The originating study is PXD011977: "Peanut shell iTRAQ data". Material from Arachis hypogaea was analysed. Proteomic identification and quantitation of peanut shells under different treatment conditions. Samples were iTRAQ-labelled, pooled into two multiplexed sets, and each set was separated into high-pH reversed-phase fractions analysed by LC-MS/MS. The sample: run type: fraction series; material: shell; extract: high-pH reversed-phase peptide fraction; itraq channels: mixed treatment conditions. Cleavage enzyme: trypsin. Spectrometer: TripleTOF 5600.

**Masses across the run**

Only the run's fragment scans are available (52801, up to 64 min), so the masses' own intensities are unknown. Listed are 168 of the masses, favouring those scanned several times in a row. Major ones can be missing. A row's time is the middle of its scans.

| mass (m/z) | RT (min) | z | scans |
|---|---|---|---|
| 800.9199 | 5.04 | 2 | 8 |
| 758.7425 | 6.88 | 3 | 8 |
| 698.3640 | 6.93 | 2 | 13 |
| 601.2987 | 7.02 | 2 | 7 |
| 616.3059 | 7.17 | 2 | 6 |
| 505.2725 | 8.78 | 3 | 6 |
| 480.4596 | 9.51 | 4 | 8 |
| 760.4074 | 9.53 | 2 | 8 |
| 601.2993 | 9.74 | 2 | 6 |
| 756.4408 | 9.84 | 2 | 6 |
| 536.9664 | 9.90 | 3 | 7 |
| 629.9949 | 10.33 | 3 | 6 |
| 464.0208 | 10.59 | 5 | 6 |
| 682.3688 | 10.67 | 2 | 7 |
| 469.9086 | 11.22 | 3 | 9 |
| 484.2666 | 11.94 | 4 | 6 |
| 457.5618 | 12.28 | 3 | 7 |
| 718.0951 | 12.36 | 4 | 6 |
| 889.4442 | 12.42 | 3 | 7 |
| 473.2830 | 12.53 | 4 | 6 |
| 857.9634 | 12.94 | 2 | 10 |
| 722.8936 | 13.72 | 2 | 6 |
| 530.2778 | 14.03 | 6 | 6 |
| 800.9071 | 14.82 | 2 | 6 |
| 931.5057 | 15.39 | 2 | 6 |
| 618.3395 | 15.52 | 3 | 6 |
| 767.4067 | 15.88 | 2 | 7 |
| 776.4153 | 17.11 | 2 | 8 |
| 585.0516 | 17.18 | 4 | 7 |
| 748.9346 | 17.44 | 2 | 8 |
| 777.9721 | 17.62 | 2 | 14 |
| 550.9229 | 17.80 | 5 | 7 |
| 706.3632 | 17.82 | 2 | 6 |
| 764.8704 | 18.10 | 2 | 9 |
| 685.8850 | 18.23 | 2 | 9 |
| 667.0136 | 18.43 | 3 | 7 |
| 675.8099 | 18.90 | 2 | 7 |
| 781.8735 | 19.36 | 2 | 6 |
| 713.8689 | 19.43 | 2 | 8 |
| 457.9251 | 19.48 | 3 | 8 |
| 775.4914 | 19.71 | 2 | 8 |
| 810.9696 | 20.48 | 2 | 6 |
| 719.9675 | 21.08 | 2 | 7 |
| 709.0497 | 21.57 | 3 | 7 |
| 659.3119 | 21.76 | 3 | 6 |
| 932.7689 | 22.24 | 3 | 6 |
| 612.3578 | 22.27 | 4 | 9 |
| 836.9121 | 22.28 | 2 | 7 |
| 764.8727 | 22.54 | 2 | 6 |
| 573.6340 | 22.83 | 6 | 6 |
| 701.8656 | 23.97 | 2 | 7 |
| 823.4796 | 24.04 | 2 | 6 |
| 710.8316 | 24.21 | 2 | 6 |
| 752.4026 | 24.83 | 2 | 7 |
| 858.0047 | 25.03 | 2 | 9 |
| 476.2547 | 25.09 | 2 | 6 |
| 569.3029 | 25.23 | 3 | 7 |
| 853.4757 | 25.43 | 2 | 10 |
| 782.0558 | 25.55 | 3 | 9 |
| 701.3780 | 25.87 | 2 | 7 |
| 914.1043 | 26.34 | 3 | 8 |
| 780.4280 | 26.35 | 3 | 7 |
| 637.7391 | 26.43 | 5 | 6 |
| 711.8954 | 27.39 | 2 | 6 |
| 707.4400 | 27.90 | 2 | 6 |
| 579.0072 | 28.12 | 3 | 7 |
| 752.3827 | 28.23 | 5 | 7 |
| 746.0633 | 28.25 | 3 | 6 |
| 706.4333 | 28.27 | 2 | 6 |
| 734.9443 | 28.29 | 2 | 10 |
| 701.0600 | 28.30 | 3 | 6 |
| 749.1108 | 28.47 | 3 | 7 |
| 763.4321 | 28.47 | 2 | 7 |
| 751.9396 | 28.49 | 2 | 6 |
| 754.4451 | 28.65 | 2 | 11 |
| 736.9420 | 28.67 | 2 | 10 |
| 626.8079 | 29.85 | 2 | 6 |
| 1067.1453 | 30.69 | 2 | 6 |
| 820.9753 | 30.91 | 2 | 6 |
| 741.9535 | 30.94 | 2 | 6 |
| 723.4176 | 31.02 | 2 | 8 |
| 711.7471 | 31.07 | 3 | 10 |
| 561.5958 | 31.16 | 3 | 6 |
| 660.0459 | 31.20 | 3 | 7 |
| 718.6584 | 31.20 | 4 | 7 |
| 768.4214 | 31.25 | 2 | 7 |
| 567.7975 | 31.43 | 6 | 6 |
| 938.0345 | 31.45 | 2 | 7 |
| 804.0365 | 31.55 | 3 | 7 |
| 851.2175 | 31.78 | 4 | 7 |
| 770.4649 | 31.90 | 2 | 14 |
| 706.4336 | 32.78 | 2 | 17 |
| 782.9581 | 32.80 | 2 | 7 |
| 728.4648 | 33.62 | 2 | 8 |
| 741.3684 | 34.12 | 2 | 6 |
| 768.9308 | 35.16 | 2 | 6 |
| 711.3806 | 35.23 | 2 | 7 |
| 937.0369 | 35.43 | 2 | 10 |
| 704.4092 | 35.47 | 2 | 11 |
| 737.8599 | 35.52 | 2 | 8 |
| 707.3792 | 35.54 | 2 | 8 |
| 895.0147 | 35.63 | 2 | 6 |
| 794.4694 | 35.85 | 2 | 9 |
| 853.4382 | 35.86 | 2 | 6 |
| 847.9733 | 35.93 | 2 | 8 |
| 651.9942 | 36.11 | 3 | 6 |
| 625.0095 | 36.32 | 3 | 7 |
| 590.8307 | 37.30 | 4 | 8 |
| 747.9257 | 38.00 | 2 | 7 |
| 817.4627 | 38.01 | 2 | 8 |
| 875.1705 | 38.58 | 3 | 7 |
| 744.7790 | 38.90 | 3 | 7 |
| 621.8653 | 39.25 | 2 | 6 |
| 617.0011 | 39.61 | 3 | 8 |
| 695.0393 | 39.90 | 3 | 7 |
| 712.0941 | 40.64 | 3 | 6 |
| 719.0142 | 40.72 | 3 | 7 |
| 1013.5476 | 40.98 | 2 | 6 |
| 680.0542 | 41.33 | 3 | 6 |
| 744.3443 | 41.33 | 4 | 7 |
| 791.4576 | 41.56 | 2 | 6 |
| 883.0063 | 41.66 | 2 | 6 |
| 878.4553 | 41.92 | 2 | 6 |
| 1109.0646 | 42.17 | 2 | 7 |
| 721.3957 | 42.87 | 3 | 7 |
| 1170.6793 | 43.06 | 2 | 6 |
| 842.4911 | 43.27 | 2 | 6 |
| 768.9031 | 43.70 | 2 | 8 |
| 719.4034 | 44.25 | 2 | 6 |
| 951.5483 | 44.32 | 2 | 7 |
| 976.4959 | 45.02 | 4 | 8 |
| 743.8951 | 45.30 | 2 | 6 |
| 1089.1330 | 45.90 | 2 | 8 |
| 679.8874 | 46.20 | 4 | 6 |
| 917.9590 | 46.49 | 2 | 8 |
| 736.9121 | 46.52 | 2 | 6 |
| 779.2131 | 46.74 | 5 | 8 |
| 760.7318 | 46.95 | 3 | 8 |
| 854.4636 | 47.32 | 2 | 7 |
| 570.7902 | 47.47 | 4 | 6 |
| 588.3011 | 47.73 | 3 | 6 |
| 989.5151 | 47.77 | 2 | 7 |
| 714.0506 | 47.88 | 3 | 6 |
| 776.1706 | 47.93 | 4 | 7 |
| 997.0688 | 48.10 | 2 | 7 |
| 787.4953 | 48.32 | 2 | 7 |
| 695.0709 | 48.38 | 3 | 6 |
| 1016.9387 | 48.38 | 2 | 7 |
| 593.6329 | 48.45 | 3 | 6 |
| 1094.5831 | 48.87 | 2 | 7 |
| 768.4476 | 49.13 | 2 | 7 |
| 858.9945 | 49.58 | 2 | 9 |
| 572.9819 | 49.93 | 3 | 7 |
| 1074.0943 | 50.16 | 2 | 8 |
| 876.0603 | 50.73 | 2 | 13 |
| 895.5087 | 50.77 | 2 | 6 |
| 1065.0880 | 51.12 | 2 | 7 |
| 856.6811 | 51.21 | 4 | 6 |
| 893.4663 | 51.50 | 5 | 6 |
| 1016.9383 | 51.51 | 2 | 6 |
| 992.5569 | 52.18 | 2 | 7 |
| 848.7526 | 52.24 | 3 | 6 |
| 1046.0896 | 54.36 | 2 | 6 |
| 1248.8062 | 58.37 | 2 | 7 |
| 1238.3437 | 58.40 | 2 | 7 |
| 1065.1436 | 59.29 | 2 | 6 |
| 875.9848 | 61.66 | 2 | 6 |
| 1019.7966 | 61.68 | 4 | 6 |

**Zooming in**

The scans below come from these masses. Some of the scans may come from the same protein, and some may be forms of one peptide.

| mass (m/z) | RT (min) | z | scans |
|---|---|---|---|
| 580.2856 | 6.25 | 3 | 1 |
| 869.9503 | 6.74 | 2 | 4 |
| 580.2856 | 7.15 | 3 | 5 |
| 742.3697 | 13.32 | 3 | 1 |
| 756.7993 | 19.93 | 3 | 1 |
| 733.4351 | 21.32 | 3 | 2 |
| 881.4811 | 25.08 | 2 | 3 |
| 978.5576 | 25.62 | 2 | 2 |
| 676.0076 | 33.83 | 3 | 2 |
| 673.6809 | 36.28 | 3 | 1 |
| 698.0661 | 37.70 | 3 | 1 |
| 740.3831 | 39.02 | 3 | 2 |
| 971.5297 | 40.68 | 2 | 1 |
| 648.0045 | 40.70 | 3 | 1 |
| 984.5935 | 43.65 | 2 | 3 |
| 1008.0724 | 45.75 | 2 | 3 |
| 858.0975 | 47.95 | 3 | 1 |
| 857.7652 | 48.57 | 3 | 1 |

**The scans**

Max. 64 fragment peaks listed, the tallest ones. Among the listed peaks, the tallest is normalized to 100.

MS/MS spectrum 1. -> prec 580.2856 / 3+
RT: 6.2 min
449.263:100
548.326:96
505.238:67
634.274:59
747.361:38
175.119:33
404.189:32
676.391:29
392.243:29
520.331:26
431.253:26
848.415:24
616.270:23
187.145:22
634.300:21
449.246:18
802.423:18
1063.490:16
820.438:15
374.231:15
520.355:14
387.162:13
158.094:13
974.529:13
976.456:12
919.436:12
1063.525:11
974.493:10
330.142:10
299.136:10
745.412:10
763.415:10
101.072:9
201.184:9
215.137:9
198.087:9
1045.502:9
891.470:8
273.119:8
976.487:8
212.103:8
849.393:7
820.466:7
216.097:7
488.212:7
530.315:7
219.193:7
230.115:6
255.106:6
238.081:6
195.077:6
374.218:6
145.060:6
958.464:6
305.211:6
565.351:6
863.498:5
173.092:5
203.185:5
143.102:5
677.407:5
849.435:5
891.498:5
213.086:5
Candidates:
#1 [iTRAQ8plex]-SGVQSGATLETGGDR (0.99)
Ion assignments: y1 +R at 175.119 | y4 +GGD at 404.189 | y5 +T at 505.238 | y6 +E at 634.274 | y7 +L at 747.361 | y8 +T at 848.415 | y9 +A at 919.436 | y10 +G at 976.456 | y11 +S at 1063.490 | b1 +[iTRAQ8plex]-S at 392.243 | b2 +G at 449.263 | b3 +V at 548.326 | b4 +Q at 676.391 | b5 +S at 763.415 | b6 +G at 820.438 | b7 +A at 891.470 | y1-NH3 at 158.094 | y2-NH3 at 273.119 | y3-NH3 at 330.142 | y4-NH3 at 387.162 | y5-NH3 at 488.212 | y6-H2O at 616.270 | y10-H2O at 958.464 | y11-H2O at 1045.502 | b2-H2O at 431.253 | b3-H2O at 530.315 | b5-H2O at 745.412 | b6-H2O at 802.423 | b8-H2O at 974.529 | a3 at 520.331 | internal SG at 145.060 | internal AT at 173.092 | internal TL-CO at 187.145 | internal QS-H2O at 198.087 | internal TL at 215.137 | internal QS at 216.097 | tag ion at 305.211

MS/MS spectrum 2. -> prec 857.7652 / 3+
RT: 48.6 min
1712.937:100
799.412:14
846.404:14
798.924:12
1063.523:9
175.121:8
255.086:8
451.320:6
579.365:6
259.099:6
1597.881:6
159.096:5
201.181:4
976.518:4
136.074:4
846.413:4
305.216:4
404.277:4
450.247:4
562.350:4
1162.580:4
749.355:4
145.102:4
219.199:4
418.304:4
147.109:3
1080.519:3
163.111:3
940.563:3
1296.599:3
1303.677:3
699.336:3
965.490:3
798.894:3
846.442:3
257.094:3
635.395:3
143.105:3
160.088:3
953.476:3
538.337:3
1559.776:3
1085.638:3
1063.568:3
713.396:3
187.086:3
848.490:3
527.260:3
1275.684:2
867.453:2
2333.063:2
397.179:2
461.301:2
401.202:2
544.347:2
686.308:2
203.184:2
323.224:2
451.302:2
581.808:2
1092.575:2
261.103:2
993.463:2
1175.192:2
Candidates:
#1 [iTRAQ8plex]-VGTPSAMDVLESSFPPSN[Deamidated]GAFR (0.85)
#2 something else (0.15)
Ion assignments: y1 +R at 175.121 | y4 +GAF at 450.247 | y7 +PSN[Deamidated] at 749.355 | y8 +P at 846.413 | y9 +F at 993.463 | y10 +S at 1080.519 | y12 +ES at 1296.599 | b1 +[iTRAQ8plex]-V at 404.277 | b2 +G at 461.301 | b3 +T at 562.350 | b8 at 1063.523 | b10 +VL at 1275.684 | b3-H2O at 544.347

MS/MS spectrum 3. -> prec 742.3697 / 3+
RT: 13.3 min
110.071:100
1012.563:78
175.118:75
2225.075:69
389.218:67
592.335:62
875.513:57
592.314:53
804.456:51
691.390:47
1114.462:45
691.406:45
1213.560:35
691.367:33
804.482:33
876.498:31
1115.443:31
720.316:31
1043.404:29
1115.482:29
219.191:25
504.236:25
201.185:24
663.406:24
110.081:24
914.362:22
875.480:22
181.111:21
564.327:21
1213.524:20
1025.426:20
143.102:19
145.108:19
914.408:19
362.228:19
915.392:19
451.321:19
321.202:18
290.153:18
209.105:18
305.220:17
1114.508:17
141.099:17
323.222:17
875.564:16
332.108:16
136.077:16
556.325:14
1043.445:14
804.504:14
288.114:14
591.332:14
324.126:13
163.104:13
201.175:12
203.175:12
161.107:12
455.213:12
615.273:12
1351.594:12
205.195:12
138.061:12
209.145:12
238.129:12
Candidates:
#1 [iTRAQ8plex]-TGEVIAHVAEGHSEDVDR (0.99)
Ion assignments: y1 +R at 175.118 | y3 +VD at 389.218 | y4 +D at 504.236 | y6 +SE at 720.316 | y8 +GH at 914.408 | y9 +E at 1043.445 | y10 +A at 1114.462 | y11 +V at 1213.560 | b3 +[iTRAQ8plex]-TGE at 592.335 | b4 +V at 691.390 | b5 +I at 804.482 | b6 +A at 875.513 | b7 +H at 1012.563 | b8(2+) +V at 556.325 | y5-H2O at 615.273 | y9-H2O at 1025.426 | a3 at 564.327 | internal AH at 209.105 | internal SED at 332.108 | imm(H) at 110.071

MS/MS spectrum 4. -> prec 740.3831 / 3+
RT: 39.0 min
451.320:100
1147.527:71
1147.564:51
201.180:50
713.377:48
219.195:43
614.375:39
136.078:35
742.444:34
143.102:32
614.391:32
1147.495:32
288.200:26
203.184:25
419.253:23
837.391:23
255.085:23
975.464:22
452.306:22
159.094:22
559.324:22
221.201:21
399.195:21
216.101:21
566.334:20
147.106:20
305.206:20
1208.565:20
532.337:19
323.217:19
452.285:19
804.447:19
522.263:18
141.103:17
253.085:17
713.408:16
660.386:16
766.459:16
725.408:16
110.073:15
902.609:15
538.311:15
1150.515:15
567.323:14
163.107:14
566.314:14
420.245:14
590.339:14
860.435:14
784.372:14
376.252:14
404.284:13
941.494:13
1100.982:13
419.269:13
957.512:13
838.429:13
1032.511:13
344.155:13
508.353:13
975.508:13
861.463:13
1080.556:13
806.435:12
Candidates: unassigned

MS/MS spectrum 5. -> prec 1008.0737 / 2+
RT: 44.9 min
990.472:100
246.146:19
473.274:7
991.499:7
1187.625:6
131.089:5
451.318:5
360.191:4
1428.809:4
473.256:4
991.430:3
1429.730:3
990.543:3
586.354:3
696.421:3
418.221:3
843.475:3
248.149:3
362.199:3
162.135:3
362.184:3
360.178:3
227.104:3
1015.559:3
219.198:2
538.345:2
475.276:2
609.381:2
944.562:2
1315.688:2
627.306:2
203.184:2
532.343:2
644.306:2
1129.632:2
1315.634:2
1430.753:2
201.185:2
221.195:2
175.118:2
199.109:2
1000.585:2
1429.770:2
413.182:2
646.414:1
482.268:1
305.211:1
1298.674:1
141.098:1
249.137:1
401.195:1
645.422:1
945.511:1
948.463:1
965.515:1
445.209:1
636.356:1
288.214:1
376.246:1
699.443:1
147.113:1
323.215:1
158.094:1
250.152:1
Candidates: unknown

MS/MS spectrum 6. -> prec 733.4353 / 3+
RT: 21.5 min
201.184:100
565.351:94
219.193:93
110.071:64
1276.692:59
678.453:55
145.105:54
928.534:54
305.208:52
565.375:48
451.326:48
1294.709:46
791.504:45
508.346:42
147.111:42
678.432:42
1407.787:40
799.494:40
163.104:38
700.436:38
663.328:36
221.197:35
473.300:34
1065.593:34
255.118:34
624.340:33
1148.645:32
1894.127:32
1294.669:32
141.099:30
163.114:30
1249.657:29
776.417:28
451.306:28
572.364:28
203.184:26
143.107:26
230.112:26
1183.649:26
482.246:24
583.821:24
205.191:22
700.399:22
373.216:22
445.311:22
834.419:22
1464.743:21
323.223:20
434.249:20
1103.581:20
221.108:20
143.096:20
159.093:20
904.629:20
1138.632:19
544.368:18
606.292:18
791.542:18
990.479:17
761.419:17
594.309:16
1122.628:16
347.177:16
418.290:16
Candidates:
#1 [iTRAQ8plex]-PAVQVEHTQLLIGGK[iTRAQ8plex] (0.99)
Ion assignments: y1 +K[iTRAQ8plex] at 451.326 | y2 +G at 508.346 | y3 +G at 565.351 | y4 +I at 678.453 | y5 +L at 791.542 | y6 +L at 904.629 | b2 +[iTRAQ8plex]-PA at 473.300 | b3 +V at 572.364 | b4 +Q at 700.436 | b5 +V at 799.494 | b6 +E at 928.534 | b7 +H at 1065.593 | b8(2+) +T at 583.821 | b9 +Q at 1294.709 | b10 +L at 1407.787 | b8-H2O at 1148.645 | b9-H2O at 1276.692 | a2 at 445.311 | a3 at 544.368 | imm(H) at 110.071

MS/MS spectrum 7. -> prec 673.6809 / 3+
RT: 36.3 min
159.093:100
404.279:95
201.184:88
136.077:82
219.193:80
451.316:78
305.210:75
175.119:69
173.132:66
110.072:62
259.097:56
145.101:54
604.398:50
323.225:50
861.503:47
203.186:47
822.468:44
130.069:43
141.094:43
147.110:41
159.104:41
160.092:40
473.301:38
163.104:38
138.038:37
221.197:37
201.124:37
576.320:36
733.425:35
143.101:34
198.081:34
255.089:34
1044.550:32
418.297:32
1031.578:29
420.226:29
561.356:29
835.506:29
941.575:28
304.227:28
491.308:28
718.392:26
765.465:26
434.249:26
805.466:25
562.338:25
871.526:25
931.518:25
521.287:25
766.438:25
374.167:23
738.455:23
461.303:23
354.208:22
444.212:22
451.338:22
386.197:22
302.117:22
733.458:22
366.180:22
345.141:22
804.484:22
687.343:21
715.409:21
Candidates:
#1 [iTRAQ8plex]-VSVSQNEYNNEK[iTRAQ8plex] (0.90)
Ion assignments: y1 +K[iTRAQ8plex] at 451.316 | b1 +[iTRAQ8plex]-V at 404.279 | b2 +S at 491.308 | b5 +VSQ at 805.466 | b2-H2O at 473.301 | imm(Y) at 136.077 | tag ion at 305.210

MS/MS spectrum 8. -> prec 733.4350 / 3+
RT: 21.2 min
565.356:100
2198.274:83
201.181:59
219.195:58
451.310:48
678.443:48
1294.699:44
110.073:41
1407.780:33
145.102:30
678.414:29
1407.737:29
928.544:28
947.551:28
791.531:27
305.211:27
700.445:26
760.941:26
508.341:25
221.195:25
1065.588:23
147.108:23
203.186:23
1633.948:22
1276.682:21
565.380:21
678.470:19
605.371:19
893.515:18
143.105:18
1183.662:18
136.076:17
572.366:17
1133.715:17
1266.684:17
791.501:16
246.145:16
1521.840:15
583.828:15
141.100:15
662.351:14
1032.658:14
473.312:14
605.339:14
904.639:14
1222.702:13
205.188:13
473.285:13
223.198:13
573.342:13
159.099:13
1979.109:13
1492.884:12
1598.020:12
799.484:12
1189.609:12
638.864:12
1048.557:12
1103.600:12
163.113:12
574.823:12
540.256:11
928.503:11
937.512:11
The same precursor as scan 6 and at about the same time. Shared peaks include that scan's b7, b8(2+), b9, b10, y2, y3, y4 and y5.
Candidates:
#1 [iTRAQ8plex]-PAVQVEHTQLLIGGK[iTRAQ8plex] (0.99)
Ion assignments: y1 +K[iTRAQ8plex] at 451.310 | y2 +G at 508.341 | y3 +G at 565.356 | y4 +I at 678.443 | y5 +L at 791.531 | y7 +QL at 1032.658 | y8 +T at 1133.715 | b2 +[iTRAQ8plex]-PA at 473.312 | b3 +V at 572.366 | b5 +QV at 799.484 | b6 +E at 928.544 | b7 +H at 1065.588 | b8(2+) +T at 583.828 | b9 +Q at 1294.699 | b10 +L at 1407.780 | b11(2+) +L at 760.941 | b12 +I at 1633.948 | b7-NH3 at 1048.557 | b8-H2O(2+) at 574.823 | b9-H2O at 1276.682 | imm(H) at 110.073 | tag ion at 305.211

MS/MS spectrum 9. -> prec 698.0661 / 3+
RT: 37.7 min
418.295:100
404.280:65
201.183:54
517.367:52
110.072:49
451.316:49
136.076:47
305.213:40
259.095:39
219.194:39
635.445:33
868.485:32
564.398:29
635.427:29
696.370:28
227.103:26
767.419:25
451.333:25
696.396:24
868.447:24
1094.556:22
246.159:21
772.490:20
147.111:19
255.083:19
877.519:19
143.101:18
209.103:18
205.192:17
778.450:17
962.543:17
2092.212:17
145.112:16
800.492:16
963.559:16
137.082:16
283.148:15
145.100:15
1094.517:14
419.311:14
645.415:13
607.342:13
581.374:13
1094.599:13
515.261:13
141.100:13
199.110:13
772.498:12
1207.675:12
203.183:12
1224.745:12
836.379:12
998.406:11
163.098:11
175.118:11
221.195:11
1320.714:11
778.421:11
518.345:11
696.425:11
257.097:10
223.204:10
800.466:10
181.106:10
Candidates:
#1 [iTRAQ8plex]-IYDATPEILHALK[iTRAQ8plex] (0.99)
Ion assignments: y1 +K[iTRAQ8plex] at 451.316 | y2 +L at 564.398 | y3 +A at 635.445 | y4 +H at 772.498 | y8 at 1224.745 | b1 +[iTRAQ8plex]-I at 418.295 | b3 +YD at 696.396 | b4 +A at 767.419 | b5 +T at 868.485 | b7 +PE at 1094.556 | b8 +I at 1207.675 | b9 +L at 1320.714 | precursor at 2092.212 | imm(H) at 110.072 | imm(Y) at 136.076 | tag ion at 305.213

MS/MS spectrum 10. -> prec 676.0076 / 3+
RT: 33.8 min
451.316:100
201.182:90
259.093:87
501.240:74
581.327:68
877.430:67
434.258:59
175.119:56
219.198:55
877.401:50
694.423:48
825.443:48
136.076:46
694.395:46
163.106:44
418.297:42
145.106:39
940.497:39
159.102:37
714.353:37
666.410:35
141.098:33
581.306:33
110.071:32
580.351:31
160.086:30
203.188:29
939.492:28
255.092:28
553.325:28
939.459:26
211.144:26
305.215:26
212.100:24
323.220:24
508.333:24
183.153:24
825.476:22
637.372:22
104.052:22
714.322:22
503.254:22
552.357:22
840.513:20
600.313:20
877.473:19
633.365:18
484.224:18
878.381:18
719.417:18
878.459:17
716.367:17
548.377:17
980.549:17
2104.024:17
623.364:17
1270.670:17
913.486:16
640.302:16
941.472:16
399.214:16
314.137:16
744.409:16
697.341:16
Candidates:
#1 [iTRAQ8plex]-EFIMNPIYNVPNDR (0.99)
Ion assignments: y1 +R at 175.119 | y4 +PND at 501.240 | y5 +V at 600.313 | y6 +N at 714.353 | y7 +Y at 877.430 | b1 +[iTRAQ8plex]-E at 434.258 | b2 +F at 581.327 | b3 +I at 694.395 | b4 +M at 825.443 | b5 +N at 939.492 | y4-NH3 at 484.224 | a2 at 553.325 | a3 at 666.410 | imm(M) at 104.052 | imm(Y) at 136.076 | tag ion at 305.215

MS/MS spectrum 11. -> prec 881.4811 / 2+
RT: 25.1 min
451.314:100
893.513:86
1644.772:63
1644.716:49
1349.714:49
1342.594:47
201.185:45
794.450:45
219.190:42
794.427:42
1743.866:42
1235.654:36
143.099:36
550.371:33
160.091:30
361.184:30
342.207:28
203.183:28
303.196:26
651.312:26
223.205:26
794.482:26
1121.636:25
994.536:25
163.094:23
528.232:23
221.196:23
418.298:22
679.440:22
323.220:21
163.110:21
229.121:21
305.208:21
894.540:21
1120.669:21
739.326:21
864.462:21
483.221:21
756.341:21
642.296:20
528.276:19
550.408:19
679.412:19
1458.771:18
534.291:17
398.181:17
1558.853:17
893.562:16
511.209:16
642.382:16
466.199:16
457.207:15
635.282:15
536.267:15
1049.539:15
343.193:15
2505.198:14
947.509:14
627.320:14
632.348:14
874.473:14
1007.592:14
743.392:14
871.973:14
Candidates:
#1 IDIANDNLVDEVK[iTRAQ8plex] (0.99)
Ion assignments: y1 +K[iTRAQ8plex] at 451.314 | y3 +EV at 679.440 | y4 +D at 794.450 | y5 +V at 893.513 | y7 +NL at 1120.669 | y8 +D at 1235.654 | y9 +N at 1349.714 | b2 +ID at 229.121 | b3 +I at 342.207 | b6 +AND at 642.296 | b7 +N at 756.341 | b7-NH3 at 739.326 | tag ion at 305.208

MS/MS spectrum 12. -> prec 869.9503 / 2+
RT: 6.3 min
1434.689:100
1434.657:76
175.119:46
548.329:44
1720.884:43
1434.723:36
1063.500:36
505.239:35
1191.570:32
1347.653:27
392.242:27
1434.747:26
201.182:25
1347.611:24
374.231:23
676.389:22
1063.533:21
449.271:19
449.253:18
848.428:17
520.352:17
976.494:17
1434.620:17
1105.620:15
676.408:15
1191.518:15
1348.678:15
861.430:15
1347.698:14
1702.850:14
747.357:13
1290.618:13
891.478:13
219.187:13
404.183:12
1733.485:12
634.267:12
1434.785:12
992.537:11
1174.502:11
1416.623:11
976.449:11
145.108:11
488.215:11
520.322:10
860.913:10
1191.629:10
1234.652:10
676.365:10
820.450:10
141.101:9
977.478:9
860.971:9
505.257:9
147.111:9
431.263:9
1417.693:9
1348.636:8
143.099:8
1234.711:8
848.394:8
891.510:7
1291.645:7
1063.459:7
The same neutral mass as scan 1, in a different charge state and at about the same time. Recurring here: that scan's b6, b7, y1, y4, y5, y6, y7 and y11.
Candidates:
#1 [iTRAQ8plex]-SGVQSGATLETGGDR (0.99)
Ion assignments: y1 +R at 175.119 | y4 +GGD at 404.183 | y5 +T at 505.239 | y6 +E at 634.267 | y7 +L at 747.357 | y11 at 1063.500 | y12 +Q at 1191.570 | y13 +V at 1290.618 | y14 +G at 1347.653 | b1 +[iTRAQ8plex]-S at 392.242 | b2 +G at 449.271 | b3 +V at 548.329 | b4 +Q at 676.389 | b6 +SG at 820.450 | b7 +A at 891.478 | b8 +T at 992.537 | b9 +L at 1105.620 | b10 +E at 1234.652 | y5-NH3 at 488.215 | b2-H2O at 431.263 | precursor-NH3(2+) at 861.430

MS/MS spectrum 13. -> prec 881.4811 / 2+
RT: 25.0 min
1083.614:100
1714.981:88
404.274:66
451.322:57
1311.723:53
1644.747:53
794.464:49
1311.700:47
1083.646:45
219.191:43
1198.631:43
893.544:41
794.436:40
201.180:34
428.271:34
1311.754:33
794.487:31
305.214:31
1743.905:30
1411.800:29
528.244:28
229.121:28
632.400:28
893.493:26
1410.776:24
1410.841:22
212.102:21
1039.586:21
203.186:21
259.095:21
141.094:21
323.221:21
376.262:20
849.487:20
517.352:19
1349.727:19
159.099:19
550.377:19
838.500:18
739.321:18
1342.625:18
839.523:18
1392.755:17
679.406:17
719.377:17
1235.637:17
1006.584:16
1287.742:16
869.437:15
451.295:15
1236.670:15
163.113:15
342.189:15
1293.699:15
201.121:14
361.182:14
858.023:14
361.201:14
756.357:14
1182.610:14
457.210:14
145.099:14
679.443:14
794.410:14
The same precursor as scan 11 and at about the same time. The peaks in common include scan 11's b2, b7, y1, y3, y4 and y9.
Candidates:
#1 IDIANDNLVDEVK[iTRAQ8plex] (0.90)
Ion assignments: y1 +K[iTRAQ8plex] at 451.322 | y2 +V at 550.377 | y3 +E at 679.443 | y4 +D at 794.464 | y5 +V at 893.544 | y9 at 1349.727 | b2 +ID at 229.121 | b7 at 756.357 | b8 +L at 869.437 | b7-NH3 at 739.321 | a2 at 201.121 | tag ion at 305.214

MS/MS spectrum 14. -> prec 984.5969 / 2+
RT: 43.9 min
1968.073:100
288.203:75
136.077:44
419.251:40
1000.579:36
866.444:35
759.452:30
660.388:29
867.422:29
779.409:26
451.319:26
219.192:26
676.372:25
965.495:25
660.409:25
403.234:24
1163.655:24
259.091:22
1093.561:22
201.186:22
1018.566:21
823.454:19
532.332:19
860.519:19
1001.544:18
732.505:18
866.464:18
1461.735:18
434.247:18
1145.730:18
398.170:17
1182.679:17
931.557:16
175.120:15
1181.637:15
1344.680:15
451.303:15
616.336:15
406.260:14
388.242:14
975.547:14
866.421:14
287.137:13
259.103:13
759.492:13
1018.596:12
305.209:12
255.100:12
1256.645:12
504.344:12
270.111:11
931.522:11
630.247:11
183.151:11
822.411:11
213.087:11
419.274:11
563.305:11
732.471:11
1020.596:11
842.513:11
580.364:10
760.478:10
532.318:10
Candidates:
#1 [iTRAQ8plex]-EEIFGPVQSILK[iTRAQ8plex] (0.90)
Ion assignments: y1 +K[iTRAQ8plex] at 451.319 | y8 at 1145.730 | b1 +[iTRAQ8plex]-E at 434.247 | b2 +E at 563.305 | b3 +I at 676.372 | b4 +F at 823.454 | y11-NH3(2+) at 759.452 | a1 at 406.260

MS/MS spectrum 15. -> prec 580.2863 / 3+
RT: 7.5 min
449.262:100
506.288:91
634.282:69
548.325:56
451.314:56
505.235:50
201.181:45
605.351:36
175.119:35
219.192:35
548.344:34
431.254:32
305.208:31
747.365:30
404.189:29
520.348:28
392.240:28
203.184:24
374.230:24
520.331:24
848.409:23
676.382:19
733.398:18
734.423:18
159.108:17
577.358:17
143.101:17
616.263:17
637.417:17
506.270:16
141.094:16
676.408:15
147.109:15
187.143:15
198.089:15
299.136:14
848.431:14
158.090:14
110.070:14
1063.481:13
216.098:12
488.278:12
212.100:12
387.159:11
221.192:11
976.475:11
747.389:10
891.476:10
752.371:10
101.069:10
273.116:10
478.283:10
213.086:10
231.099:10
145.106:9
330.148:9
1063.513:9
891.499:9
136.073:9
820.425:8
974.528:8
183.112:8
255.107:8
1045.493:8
Same precursor as scan 1. The peaks in common include scan 1's y1, y4, y5, y6, y7, y8, y10 and y11.
Candidates:
#1 [iTRAQ8plex]-SGVQSGATLETGGDR (0.99)
Ion assignments: y1 +R at 175.119 | y4 +GGD at 404.189 | y5 +T at 505.235 | y6 +E at 634.282 | y7 +L at 747.365 | y8 +T at 848.409 | y10 +GA at 976.475 | y11 +S at 1063.513 | b1 +[iTRAQ8plex]-S at 392.240 | b2 +G at 449.262 | b3 +V at 548.344 | b4 +Q at 676.382 | b7 +SGA at 891.476 | y1-NH3 at 158.090 | y2-NH3 at 273.116 | y4-NH3 at 387.159 | y6-H2O at 616.263 | y11-H2O at 1045.493 | b2-H2O at 431.254 | b8-H2O at 974.528 | a3 at 520.348 | internal QS-H2O at 198.089 | internal ET-H2O at 213.086 | internal QS at 216.098 | internal ET at 231.099 | imm(Q) at 101.069

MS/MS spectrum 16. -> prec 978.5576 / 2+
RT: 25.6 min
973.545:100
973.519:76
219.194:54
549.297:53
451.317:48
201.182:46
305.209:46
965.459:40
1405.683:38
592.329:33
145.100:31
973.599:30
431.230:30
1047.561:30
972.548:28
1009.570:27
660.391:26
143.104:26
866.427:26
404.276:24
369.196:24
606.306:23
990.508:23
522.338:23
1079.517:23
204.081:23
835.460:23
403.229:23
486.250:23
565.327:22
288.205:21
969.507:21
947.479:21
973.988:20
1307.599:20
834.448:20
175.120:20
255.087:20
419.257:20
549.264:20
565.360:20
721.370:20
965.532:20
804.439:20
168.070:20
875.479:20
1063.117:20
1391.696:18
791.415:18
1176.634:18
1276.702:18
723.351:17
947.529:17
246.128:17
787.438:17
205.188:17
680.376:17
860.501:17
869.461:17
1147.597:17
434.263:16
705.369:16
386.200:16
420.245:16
Candidates:
#1 [iTRAQ8plex]-ATDEILSIEDNK[iTRAQ8plex] (0.90)
Ion assignments: y1 +K[iTRAQ8plex] at 451.317 | y2 +N at 565.360 | y3 +D at 680.376 | b3 +[iTRAQ8plex]-ATD at 592.329 | b4 +E at 721.370 | b5 +I at 834.448 | b6 +L at 947.529 | b9 +SIE at 1276.702 | b10 +D at 1391.696 | y4-H2O at 791.415

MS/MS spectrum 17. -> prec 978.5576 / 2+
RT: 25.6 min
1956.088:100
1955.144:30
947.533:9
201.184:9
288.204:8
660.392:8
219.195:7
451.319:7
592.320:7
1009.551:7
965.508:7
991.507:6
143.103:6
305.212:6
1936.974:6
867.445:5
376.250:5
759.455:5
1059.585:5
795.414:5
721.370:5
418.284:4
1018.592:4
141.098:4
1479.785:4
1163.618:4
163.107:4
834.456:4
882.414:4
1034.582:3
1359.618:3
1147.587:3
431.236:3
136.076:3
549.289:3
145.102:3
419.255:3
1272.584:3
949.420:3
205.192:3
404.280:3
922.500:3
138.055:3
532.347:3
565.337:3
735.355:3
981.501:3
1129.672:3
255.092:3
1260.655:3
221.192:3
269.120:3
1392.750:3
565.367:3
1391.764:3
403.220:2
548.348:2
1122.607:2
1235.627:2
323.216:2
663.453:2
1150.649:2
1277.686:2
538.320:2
Same precursor as scan 16 and at about the same time. The peaks in common include scan 16's b3, b4, b5, b6, y1 and y2.
Candidates:
#1 [iTRAQ8plex]-ATDEILSIEDNK[iTRAQ8plex] (0.90)
Ion assignments: y1 +K[iTRAQ8plex] at 451.319 | y2 +N at 565.367 | y5 +IED at 922.500 | y6 +S at 1009.551 | y10 at 1479.785 | b1 +[iTRAQ8plex]-A at 376.250 | b3 +TD at 592.320 | b4 +E at 721.370 | b5 +I at 834.456 | b6 +L at 947.533 | b7 +S at 1034.582 | precursor at 1956.088 | tag ion at 305.212

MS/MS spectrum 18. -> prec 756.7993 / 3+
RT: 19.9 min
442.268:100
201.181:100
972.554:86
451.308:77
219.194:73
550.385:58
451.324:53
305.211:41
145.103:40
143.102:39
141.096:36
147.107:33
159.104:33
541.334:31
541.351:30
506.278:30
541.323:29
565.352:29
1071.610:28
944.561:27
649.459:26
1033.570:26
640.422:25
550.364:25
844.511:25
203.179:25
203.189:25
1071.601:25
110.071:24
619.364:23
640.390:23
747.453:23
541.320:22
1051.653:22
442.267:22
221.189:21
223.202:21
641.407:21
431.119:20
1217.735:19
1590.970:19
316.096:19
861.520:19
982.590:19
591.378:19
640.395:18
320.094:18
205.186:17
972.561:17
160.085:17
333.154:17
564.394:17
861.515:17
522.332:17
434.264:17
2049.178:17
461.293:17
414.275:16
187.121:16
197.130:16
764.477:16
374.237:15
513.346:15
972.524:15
Candidates:
#1 [iTRAQ8plex]-SNLK[iTRAQ8plex]PVTLELGGK[iTRAQ8plex] (0.90)
Ion assignments: y1 +K[iTRAQ8plex] at 451.324 | y3 +GG at 565.352 | y9 at 1217.735 | b2 +[iTRAQ8plex]-SN at 506.278 | b3 +L at 619.364 | b4 +K[iTRAQ8plex] at 1051.653 | b9 at 1590.970 | a3 at 591.378 | tag ion at 305.211

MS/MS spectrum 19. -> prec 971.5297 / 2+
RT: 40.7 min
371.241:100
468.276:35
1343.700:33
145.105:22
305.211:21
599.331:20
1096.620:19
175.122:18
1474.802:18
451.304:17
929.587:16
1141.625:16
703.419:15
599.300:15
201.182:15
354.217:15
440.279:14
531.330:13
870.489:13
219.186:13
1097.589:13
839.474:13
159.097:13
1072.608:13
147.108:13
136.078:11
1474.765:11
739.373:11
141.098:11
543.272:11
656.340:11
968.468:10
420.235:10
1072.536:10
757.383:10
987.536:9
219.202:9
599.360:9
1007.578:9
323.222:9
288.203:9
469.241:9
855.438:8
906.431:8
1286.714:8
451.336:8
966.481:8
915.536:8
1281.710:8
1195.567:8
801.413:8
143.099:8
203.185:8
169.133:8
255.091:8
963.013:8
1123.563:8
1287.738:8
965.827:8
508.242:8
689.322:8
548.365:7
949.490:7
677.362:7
Candidates:
#1 [iTRAQ8plex]-YMGTITGISDLDPVR (0.99)
Ion assignments: y1 +R at 175.122 | y3 +PV at 371.241 | y5 +LD at 599.360 | y7 +SD at 801.413 | y12 at 1286.714 | y14 +MG at 1474.765 | b1 +[iTRAQ8plex]-Y at 468.276 | b3 +MG at 656.340 | b4 +T at 757.383 | b8 at 1141.625 | b10 +SD at 1343.700 | y3-NH3 at 354.217 | y4-NH3 at 469.241 | b4-H2O at 739.373 | a1 at 440.279 | precursor-NH3(2+) at 963.013 | imm(Y) at 136.078

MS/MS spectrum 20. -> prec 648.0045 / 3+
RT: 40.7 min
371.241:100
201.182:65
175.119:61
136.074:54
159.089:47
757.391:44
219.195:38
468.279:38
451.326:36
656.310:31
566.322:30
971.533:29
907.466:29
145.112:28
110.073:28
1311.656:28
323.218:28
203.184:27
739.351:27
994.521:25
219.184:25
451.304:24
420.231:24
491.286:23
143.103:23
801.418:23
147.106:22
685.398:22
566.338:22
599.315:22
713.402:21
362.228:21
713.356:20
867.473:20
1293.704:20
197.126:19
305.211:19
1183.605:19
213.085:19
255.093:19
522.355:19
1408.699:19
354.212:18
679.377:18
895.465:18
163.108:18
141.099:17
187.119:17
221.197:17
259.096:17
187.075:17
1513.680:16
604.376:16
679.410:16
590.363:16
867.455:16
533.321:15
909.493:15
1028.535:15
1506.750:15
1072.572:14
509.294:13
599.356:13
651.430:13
Same neutral mass as scan 19, in a different charge state and at about the same time. Recurring here: scan 19's b1, b4, y1, y3, y5 and y7.
Candidates:
#1 [iTRAQ8plex]-YMGTITGISDLDPVR (0.99)
Ion assignments: y1 +R at 175.119 | y3 +PV at 371.241 | y5 +LD at 599.356 | y7 +SD at 801.418 | y10 +TGI at 1072.572 | b1 +[iTRAQ8plex]-Y at 468.279 | b2 +M at 599.315 | b4 +GT at 757.391 | b6 +IT at 971.533 | b7 +G at 1028.535 | y3-NH3 at 354.212 | imm(Y) at 136.074

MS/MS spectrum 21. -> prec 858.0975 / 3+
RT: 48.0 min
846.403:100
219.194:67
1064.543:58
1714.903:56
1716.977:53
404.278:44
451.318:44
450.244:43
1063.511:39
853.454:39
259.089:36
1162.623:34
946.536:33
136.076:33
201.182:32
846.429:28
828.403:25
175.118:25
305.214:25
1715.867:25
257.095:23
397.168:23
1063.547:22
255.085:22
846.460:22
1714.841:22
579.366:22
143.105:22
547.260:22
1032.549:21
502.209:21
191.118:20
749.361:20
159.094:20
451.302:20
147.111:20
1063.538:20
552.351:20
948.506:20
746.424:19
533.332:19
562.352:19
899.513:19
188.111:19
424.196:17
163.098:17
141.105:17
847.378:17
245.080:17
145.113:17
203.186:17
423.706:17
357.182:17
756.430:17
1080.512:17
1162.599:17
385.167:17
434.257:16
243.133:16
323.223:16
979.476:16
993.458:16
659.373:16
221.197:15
Candidates:
#1 [iTRAQ8plex]-VGTPSAMDVLESSFPPSN[Deamidated]GAFR picked at isotope +1 (0.85)
#2 something else (0.15)
Ion assignments: y1 +R at 175.118 | y4 +GAF at 450.244 | y7 +PSN[Deamidated] at 749.361 | y8 +P at 846.403 | y8(2+) at 423.706 | y10 +SF at 1080.512 | b1 +[iTRAQ8plex]-V at 404.278 | b3 +GT at 562.352 | b5 +PS at 746.424 | b7 +AM at 948.506 | b8 +D at 1063.538 | b9 +V at 1162.599 | y8-H2O at 828.403 | internal PPSN[Deamidated] at 397.168 | tag ion at 305.214 | b8 13C at 1064.543

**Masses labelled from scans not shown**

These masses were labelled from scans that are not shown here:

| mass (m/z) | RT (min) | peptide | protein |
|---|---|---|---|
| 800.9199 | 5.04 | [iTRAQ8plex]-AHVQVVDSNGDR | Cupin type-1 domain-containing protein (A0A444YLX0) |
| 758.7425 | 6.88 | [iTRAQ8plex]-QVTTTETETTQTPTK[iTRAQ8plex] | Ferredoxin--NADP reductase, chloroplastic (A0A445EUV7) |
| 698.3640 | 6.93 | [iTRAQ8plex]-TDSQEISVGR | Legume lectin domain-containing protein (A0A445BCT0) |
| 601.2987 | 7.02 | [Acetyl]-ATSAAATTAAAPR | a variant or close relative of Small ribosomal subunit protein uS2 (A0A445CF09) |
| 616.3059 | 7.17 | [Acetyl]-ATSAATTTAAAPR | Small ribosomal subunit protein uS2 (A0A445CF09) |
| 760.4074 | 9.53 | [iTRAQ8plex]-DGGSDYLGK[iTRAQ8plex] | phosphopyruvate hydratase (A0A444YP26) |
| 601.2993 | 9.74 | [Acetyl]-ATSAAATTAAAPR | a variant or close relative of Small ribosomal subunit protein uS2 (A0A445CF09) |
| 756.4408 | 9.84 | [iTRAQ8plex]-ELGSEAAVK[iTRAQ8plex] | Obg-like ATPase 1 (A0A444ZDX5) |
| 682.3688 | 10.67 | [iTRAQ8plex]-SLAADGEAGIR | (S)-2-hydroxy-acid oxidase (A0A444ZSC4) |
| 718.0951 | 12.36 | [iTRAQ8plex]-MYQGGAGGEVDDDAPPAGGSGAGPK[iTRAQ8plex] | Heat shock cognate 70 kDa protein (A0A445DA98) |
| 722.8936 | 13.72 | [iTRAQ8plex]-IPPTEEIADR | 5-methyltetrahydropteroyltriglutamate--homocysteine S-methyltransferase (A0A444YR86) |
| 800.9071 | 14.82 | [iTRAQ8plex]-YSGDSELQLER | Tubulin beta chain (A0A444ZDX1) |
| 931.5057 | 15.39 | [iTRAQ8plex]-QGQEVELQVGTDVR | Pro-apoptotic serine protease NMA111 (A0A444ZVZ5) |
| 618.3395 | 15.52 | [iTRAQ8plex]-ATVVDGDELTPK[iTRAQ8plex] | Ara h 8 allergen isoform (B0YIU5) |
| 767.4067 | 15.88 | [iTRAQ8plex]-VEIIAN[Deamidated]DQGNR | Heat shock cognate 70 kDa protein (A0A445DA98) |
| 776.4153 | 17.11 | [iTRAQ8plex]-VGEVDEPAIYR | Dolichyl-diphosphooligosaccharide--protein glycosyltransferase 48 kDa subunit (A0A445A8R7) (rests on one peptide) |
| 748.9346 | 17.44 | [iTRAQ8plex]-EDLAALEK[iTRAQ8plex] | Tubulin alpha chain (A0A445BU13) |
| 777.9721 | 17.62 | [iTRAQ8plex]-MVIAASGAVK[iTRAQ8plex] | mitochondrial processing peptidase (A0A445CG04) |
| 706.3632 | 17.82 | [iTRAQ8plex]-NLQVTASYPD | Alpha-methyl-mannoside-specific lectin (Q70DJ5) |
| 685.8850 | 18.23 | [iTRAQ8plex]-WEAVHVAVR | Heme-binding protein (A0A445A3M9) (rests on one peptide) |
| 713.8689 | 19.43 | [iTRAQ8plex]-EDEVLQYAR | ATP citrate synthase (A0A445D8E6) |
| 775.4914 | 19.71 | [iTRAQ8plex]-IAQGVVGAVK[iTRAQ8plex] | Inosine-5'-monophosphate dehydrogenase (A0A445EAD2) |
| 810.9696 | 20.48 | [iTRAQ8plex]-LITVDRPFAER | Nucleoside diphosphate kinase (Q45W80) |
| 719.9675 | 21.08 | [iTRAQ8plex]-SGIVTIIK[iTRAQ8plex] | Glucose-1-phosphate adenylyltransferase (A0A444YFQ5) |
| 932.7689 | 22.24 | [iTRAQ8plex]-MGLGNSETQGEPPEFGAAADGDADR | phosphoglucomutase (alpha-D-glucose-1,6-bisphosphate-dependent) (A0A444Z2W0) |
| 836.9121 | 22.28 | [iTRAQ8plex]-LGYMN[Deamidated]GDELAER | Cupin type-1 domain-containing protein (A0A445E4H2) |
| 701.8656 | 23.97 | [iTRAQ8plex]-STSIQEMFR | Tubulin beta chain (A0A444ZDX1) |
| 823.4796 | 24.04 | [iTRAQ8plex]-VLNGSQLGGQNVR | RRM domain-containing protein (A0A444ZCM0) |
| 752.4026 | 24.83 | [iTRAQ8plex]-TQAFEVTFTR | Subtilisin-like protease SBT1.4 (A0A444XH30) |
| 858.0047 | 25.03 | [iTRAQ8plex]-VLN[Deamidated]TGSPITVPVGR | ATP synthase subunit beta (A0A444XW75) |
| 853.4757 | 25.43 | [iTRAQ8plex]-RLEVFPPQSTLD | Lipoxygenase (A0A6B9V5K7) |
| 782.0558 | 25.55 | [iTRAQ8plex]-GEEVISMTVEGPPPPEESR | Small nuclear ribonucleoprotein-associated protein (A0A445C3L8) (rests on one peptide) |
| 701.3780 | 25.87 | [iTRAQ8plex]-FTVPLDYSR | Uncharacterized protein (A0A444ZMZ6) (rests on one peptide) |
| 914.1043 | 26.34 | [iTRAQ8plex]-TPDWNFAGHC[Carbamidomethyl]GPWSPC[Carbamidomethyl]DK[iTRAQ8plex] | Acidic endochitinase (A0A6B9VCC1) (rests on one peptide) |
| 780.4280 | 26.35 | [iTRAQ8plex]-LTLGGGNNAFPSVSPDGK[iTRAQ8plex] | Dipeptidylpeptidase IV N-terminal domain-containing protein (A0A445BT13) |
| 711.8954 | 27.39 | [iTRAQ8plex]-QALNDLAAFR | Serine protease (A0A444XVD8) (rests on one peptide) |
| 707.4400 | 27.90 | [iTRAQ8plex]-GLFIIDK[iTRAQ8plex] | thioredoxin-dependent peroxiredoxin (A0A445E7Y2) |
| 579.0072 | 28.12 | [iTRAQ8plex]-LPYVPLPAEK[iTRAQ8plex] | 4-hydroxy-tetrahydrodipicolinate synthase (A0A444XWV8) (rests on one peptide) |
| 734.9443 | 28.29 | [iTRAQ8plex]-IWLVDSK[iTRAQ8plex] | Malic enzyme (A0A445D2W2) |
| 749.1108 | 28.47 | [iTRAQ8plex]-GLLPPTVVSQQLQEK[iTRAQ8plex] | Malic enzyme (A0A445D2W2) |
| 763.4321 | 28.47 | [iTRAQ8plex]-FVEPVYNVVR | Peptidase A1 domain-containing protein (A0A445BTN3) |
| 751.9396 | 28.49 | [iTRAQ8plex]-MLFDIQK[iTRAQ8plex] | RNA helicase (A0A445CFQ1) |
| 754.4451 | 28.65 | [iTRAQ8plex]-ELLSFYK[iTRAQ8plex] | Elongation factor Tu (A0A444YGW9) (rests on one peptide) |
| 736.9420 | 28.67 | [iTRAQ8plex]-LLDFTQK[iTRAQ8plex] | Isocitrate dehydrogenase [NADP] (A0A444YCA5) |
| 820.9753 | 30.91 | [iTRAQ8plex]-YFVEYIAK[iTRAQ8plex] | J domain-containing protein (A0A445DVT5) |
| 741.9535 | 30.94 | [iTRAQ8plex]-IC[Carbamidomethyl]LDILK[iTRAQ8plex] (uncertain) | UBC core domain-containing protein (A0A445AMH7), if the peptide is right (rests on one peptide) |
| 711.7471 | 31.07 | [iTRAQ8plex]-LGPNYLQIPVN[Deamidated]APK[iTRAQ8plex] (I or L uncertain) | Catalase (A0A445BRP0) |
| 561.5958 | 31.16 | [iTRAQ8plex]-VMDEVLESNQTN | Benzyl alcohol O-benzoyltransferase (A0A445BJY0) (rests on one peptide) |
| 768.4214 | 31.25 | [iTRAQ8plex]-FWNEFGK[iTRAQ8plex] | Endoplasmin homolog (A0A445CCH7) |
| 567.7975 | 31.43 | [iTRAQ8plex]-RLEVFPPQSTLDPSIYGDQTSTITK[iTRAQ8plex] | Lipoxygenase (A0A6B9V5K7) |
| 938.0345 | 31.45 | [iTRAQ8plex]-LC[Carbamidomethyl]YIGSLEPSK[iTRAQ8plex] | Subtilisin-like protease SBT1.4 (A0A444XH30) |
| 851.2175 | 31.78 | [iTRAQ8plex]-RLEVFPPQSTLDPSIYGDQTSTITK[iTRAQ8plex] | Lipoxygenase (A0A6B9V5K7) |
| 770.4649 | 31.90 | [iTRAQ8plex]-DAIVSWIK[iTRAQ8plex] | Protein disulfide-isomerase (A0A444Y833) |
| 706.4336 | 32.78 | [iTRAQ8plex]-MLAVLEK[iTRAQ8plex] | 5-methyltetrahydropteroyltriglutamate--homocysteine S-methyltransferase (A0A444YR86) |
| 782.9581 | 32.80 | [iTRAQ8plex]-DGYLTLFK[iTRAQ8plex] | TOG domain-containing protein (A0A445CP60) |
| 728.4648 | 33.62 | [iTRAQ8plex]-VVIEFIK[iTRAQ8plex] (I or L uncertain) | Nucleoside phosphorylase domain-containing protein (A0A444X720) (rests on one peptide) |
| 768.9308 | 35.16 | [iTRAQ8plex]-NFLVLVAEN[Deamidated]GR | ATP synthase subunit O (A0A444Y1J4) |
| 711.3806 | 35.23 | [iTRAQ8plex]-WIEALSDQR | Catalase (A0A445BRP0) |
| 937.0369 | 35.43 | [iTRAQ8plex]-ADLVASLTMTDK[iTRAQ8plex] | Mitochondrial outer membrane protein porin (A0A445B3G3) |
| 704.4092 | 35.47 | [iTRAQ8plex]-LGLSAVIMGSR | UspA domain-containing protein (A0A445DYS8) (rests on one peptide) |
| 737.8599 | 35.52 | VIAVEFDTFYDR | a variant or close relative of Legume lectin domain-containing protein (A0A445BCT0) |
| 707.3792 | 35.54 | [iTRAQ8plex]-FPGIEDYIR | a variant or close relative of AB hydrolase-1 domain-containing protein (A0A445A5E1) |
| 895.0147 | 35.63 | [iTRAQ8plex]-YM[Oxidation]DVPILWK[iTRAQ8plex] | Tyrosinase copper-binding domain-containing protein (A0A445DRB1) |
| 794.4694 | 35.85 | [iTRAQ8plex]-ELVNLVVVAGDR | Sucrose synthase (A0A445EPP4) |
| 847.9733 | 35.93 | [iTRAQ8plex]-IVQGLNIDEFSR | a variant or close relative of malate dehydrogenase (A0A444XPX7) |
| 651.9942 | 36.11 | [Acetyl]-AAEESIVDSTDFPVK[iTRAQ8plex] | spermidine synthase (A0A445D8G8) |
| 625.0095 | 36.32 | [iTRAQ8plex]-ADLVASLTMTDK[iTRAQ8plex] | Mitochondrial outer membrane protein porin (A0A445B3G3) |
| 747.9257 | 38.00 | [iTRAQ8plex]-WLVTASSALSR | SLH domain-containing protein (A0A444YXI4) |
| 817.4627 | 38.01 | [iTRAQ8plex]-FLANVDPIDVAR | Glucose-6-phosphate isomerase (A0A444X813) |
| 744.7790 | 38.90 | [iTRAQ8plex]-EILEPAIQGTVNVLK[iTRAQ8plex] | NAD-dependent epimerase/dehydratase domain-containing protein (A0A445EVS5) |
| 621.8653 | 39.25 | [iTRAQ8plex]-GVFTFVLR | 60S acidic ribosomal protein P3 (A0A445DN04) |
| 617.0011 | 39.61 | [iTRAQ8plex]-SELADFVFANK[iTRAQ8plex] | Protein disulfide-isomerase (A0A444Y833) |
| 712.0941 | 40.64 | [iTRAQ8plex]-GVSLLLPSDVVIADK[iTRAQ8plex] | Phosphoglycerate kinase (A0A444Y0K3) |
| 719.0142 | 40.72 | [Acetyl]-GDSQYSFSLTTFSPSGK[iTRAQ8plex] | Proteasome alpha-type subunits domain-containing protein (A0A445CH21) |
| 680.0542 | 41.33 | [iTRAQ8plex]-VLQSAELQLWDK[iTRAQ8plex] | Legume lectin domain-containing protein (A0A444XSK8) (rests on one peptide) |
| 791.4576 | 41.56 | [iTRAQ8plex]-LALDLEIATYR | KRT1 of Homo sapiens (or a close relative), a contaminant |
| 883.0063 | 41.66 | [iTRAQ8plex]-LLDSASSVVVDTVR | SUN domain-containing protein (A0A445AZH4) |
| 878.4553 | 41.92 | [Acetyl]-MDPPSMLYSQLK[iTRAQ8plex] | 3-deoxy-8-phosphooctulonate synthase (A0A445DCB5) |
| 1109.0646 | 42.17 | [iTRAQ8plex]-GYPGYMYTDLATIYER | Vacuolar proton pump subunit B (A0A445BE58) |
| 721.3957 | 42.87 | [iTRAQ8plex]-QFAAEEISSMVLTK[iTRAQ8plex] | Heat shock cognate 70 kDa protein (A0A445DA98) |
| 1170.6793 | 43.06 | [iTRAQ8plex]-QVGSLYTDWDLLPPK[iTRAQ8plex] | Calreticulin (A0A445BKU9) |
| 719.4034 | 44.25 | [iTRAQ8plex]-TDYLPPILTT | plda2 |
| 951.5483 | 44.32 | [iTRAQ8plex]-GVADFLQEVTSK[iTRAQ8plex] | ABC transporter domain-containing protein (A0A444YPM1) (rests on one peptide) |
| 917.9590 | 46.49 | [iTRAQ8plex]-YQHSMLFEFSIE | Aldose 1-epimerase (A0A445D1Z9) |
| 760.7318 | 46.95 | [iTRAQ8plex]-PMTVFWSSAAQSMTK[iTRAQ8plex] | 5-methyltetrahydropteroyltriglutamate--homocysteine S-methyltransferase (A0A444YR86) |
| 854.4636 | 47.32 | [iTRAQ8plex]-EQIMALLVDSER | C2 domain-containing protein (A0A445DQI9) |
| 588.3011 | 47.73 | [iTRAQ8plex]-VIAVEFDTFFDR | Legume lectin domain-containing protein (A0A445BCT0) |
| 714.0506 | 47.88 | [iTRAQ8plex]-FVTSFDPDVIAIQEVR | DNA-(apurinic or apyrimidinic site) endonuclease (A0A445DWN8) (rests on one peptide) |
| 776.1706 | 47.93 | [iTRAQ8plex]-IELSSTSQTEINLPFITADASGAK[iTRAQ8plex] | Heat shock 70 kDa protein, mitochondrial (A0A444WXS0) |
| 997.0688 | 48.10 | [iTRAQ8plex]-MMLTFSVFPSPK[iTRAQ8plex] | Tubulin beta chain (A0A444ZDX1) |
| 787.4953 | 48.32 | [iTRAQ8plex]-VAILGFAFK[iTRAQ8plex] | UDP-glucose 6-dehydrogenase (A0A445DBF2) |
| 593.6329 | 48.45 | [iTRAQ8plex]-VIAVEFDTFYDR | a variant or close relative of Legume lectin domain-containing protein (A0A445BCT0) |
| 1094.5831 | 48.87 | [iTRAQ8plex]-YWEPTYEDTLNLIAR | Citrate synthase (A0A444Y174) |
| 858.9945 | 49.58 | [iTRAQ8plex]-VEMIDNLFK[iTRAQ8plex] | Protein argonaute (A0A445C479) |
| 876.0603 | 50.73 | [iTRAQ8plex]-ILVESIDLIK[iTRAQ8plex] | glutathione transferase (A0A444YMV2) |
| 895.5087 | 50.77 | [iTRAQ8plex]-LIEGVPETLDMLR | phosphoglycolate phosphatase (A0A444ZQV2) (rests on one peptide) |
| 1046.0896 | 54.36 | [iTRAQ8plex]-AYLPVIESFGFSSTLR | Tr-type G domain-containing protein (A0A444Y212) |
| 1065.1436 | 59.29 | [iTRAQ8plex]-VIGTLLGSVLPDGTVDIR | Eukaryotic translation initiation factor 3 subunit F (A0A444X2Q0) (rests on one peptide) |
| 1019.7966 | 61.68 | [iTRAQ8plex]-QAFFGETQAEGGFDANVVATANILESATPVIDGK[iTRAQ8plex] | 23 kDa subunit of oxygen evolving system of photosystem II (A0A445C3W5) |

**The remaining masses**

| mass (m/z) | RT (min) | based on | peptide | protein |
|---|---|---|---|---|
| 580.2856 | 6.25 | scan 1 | [iTRAQ8plex]-SGVQSGATLETGGDR | aldehyde dehydrogenase (NAD(+)) (A0A444ZVP7) |
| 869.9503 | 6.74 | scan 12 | [iTRAQ8plex]-SGVQSGATLETGGDR | aldehyde dehydrogenase (NAD(+)) (A0A444ZVP7) |
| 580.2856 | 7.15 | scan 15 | [iTRAQ8plex]-SGVQSGATLETGGDR | aldehyde dehydrogenase (NAD(+)) (A0A444ZVP7) |
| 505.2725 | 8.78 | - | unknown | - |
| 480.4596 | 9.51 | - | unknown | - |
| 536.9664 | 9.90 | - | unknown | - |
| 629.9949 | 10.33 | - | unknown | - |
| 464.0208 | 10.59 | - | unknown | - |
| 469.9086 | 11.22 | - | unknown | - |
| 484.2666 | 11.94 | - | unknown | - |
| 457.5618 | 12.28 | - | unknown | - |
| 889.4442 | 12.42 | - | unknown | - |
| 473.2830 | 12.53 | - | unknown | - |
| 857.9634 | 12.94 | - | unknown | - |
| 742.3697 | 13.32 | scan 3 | [iTRAQ8plex]-TGEVIAHVAEGHSEDVDR | aldehyde dehydrogenase (NAD(+)) (A0A444ZVP7) |
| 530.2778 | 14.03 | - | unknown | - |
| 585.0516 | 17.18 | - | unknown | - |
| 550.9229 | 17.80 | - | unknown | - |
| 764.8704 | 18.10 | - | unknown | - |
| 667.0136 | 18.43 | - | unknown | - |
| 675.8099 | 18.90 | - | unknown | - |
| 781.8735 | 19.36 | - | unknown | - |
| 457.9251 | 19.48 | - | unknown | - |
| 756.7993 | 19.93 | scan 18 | [iTRAQ8plex]-SNLK[iTRAQ8plex]PVTLELGGK[iTRAQ8plex] | aldehyde dehydrogenase (NAD(+)) (A0A444ZVP7) |
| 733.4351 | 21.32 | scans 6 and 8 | [iTRAQ8plex]-PAVQVEHTQLLIGGK[iTRAQ8plex] | aldehyde dehydrogenase (NAD(+)) (A0A444ZVP7) |
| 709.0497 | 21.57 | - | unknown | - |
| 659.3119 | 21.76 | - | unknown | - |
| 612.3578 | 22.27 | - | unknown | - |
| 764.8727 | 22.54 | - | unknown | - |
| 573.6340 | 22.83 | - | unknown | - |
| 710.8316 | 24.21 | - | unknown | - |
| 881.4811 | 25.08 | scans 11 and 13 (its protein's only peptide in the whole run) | IDIANDNLVDEVK[iTRAQ8plex] | proline--tRNA ligase (A0A444YJ19) (rests on one peptide) |
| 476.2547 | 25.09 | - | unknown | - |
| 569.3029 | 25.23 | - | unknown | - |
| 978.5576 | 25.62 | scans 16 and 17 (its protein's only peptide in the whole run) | [iTRAQ8plex]-ATDEILSIEDNK[iTRAQ8plex] | Uncharacterized protein (A0A444ZX98) (rests on one peptide) |
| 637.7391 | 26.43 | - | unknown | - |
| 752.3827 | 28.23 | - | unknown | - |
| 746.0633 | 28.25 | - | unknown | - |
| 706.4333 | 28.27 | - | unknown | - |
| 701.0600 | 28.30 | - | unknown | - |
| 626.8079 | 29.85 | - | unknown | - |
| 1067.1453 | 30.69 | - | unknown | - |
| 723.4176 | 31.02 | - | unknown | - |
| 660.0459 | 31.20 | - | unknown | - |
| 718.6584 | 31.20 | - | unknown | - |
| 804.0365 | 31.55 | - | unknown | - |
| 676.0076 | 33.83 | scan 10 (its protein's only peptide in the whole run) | [iTRAQ8plex]-EFIMNPIYNVPNDR | Anthocyanin 5-aromatic acyltransferase (A0A444WN99) (rests on one peptide) |
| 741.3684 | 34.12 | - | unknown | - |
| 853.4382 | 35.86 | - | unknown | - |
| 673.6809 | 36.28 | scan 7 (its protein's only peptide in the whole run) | [iTRAQ8plex]-VSVSQNEYNNEK[iTRAQ8plex] | Replication protein A subunit (A0A445AZ96) (rests on one peptide) |
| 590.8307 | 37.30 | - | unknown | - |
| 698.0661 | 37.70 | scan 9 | [iTRAQ8plex]-IYDATPEILHALK[iTRAQ8plex] | glucan endo-1,3-beta-D-glucosidase (A0A444ZPN3) |
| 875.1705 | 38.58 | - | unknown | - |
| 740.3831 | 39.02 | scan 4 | unknown | - |
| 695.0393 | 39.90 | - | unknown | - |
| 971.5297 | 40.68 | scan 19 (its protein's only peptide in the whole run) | [iTRAQ8plex]-YMGTITGISDLDPVR | Auxin response factor (A0A445AF69) (rests on one peptide) |
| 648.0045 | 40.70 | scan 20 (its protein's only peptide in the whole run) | [iTRAQ8plex]-YMGTITGISDLDPVR | Auxin response factor (A0A445AF69) (rests on one peptide) |
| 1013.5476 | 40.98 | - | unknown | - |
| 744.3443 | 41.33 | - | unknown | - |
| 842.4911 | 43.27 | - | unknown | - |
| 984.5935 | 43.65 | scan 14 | [iTRAQ8plex]-EEIFGPVQSILK[iTRAQ8plex] | aldehyde dehydrogenase (NAD(+)) (A0A444ZVP7) |
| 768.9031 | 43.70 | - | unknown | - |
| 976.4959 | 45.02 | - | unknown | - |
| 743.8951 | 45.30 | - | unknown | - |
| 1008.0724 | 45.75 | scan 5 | unknown | - |
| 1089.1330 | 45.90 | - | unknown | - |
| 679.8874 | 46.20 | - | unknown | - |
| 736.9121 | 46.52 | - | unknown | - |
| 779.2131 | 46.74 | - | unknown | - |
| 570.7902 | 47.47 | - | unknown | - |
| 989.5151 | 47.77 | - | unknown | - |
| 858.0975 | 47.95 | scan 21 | [iTRAQ8plex]-VGTPSAMDVLESSFPPSN[Deamidated]GAFR picked at isotope +1 | glucan endo-1,3-beta-D-glucosidase (A0A444ZPN3) |
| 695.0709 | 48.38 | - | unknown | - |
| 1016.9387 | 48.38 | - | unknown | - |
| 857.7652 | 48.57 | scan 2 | [iTRAQ8plex]-VGTPSAMDVLESSFPPSN[Deamidated]GAFR | glucan endo-1,3-beta-D-glucosidase (A0A444ZPN3) |
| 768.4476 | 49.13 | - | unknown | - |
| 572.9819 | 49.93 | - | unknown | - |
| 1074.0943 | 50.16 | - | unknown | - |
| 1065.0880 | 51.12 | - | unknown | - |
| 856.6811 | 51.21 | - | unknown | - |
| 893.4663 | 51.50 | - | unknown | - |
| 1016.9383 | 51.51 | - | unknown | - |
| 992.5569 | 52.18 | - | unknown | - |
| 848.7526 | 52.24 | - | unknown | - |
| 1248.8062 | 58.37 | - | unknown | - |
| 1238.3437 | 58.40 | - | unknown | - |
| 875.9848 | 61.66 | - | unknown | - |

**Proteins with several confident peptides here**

- Scans 1, 3, 6, 8, 12, 14, 15 and 18: 5 peptides of aldehyde dehydrogenase (NAD(+)) (Ahy_B03g062736, A0A444ZVP7). These scans cover residues 77-91, 108-125, 323-335, 422-436 and 461-472 of its 564 residues.
- Scans 2, 9 and 21: 2 peptides of glucan endo-1,3-beta-D-glucosidase (Ahy_B04g073136, A0A444ZPN3). These scans cover residues 58-70 and 154-175 of its 535 residues.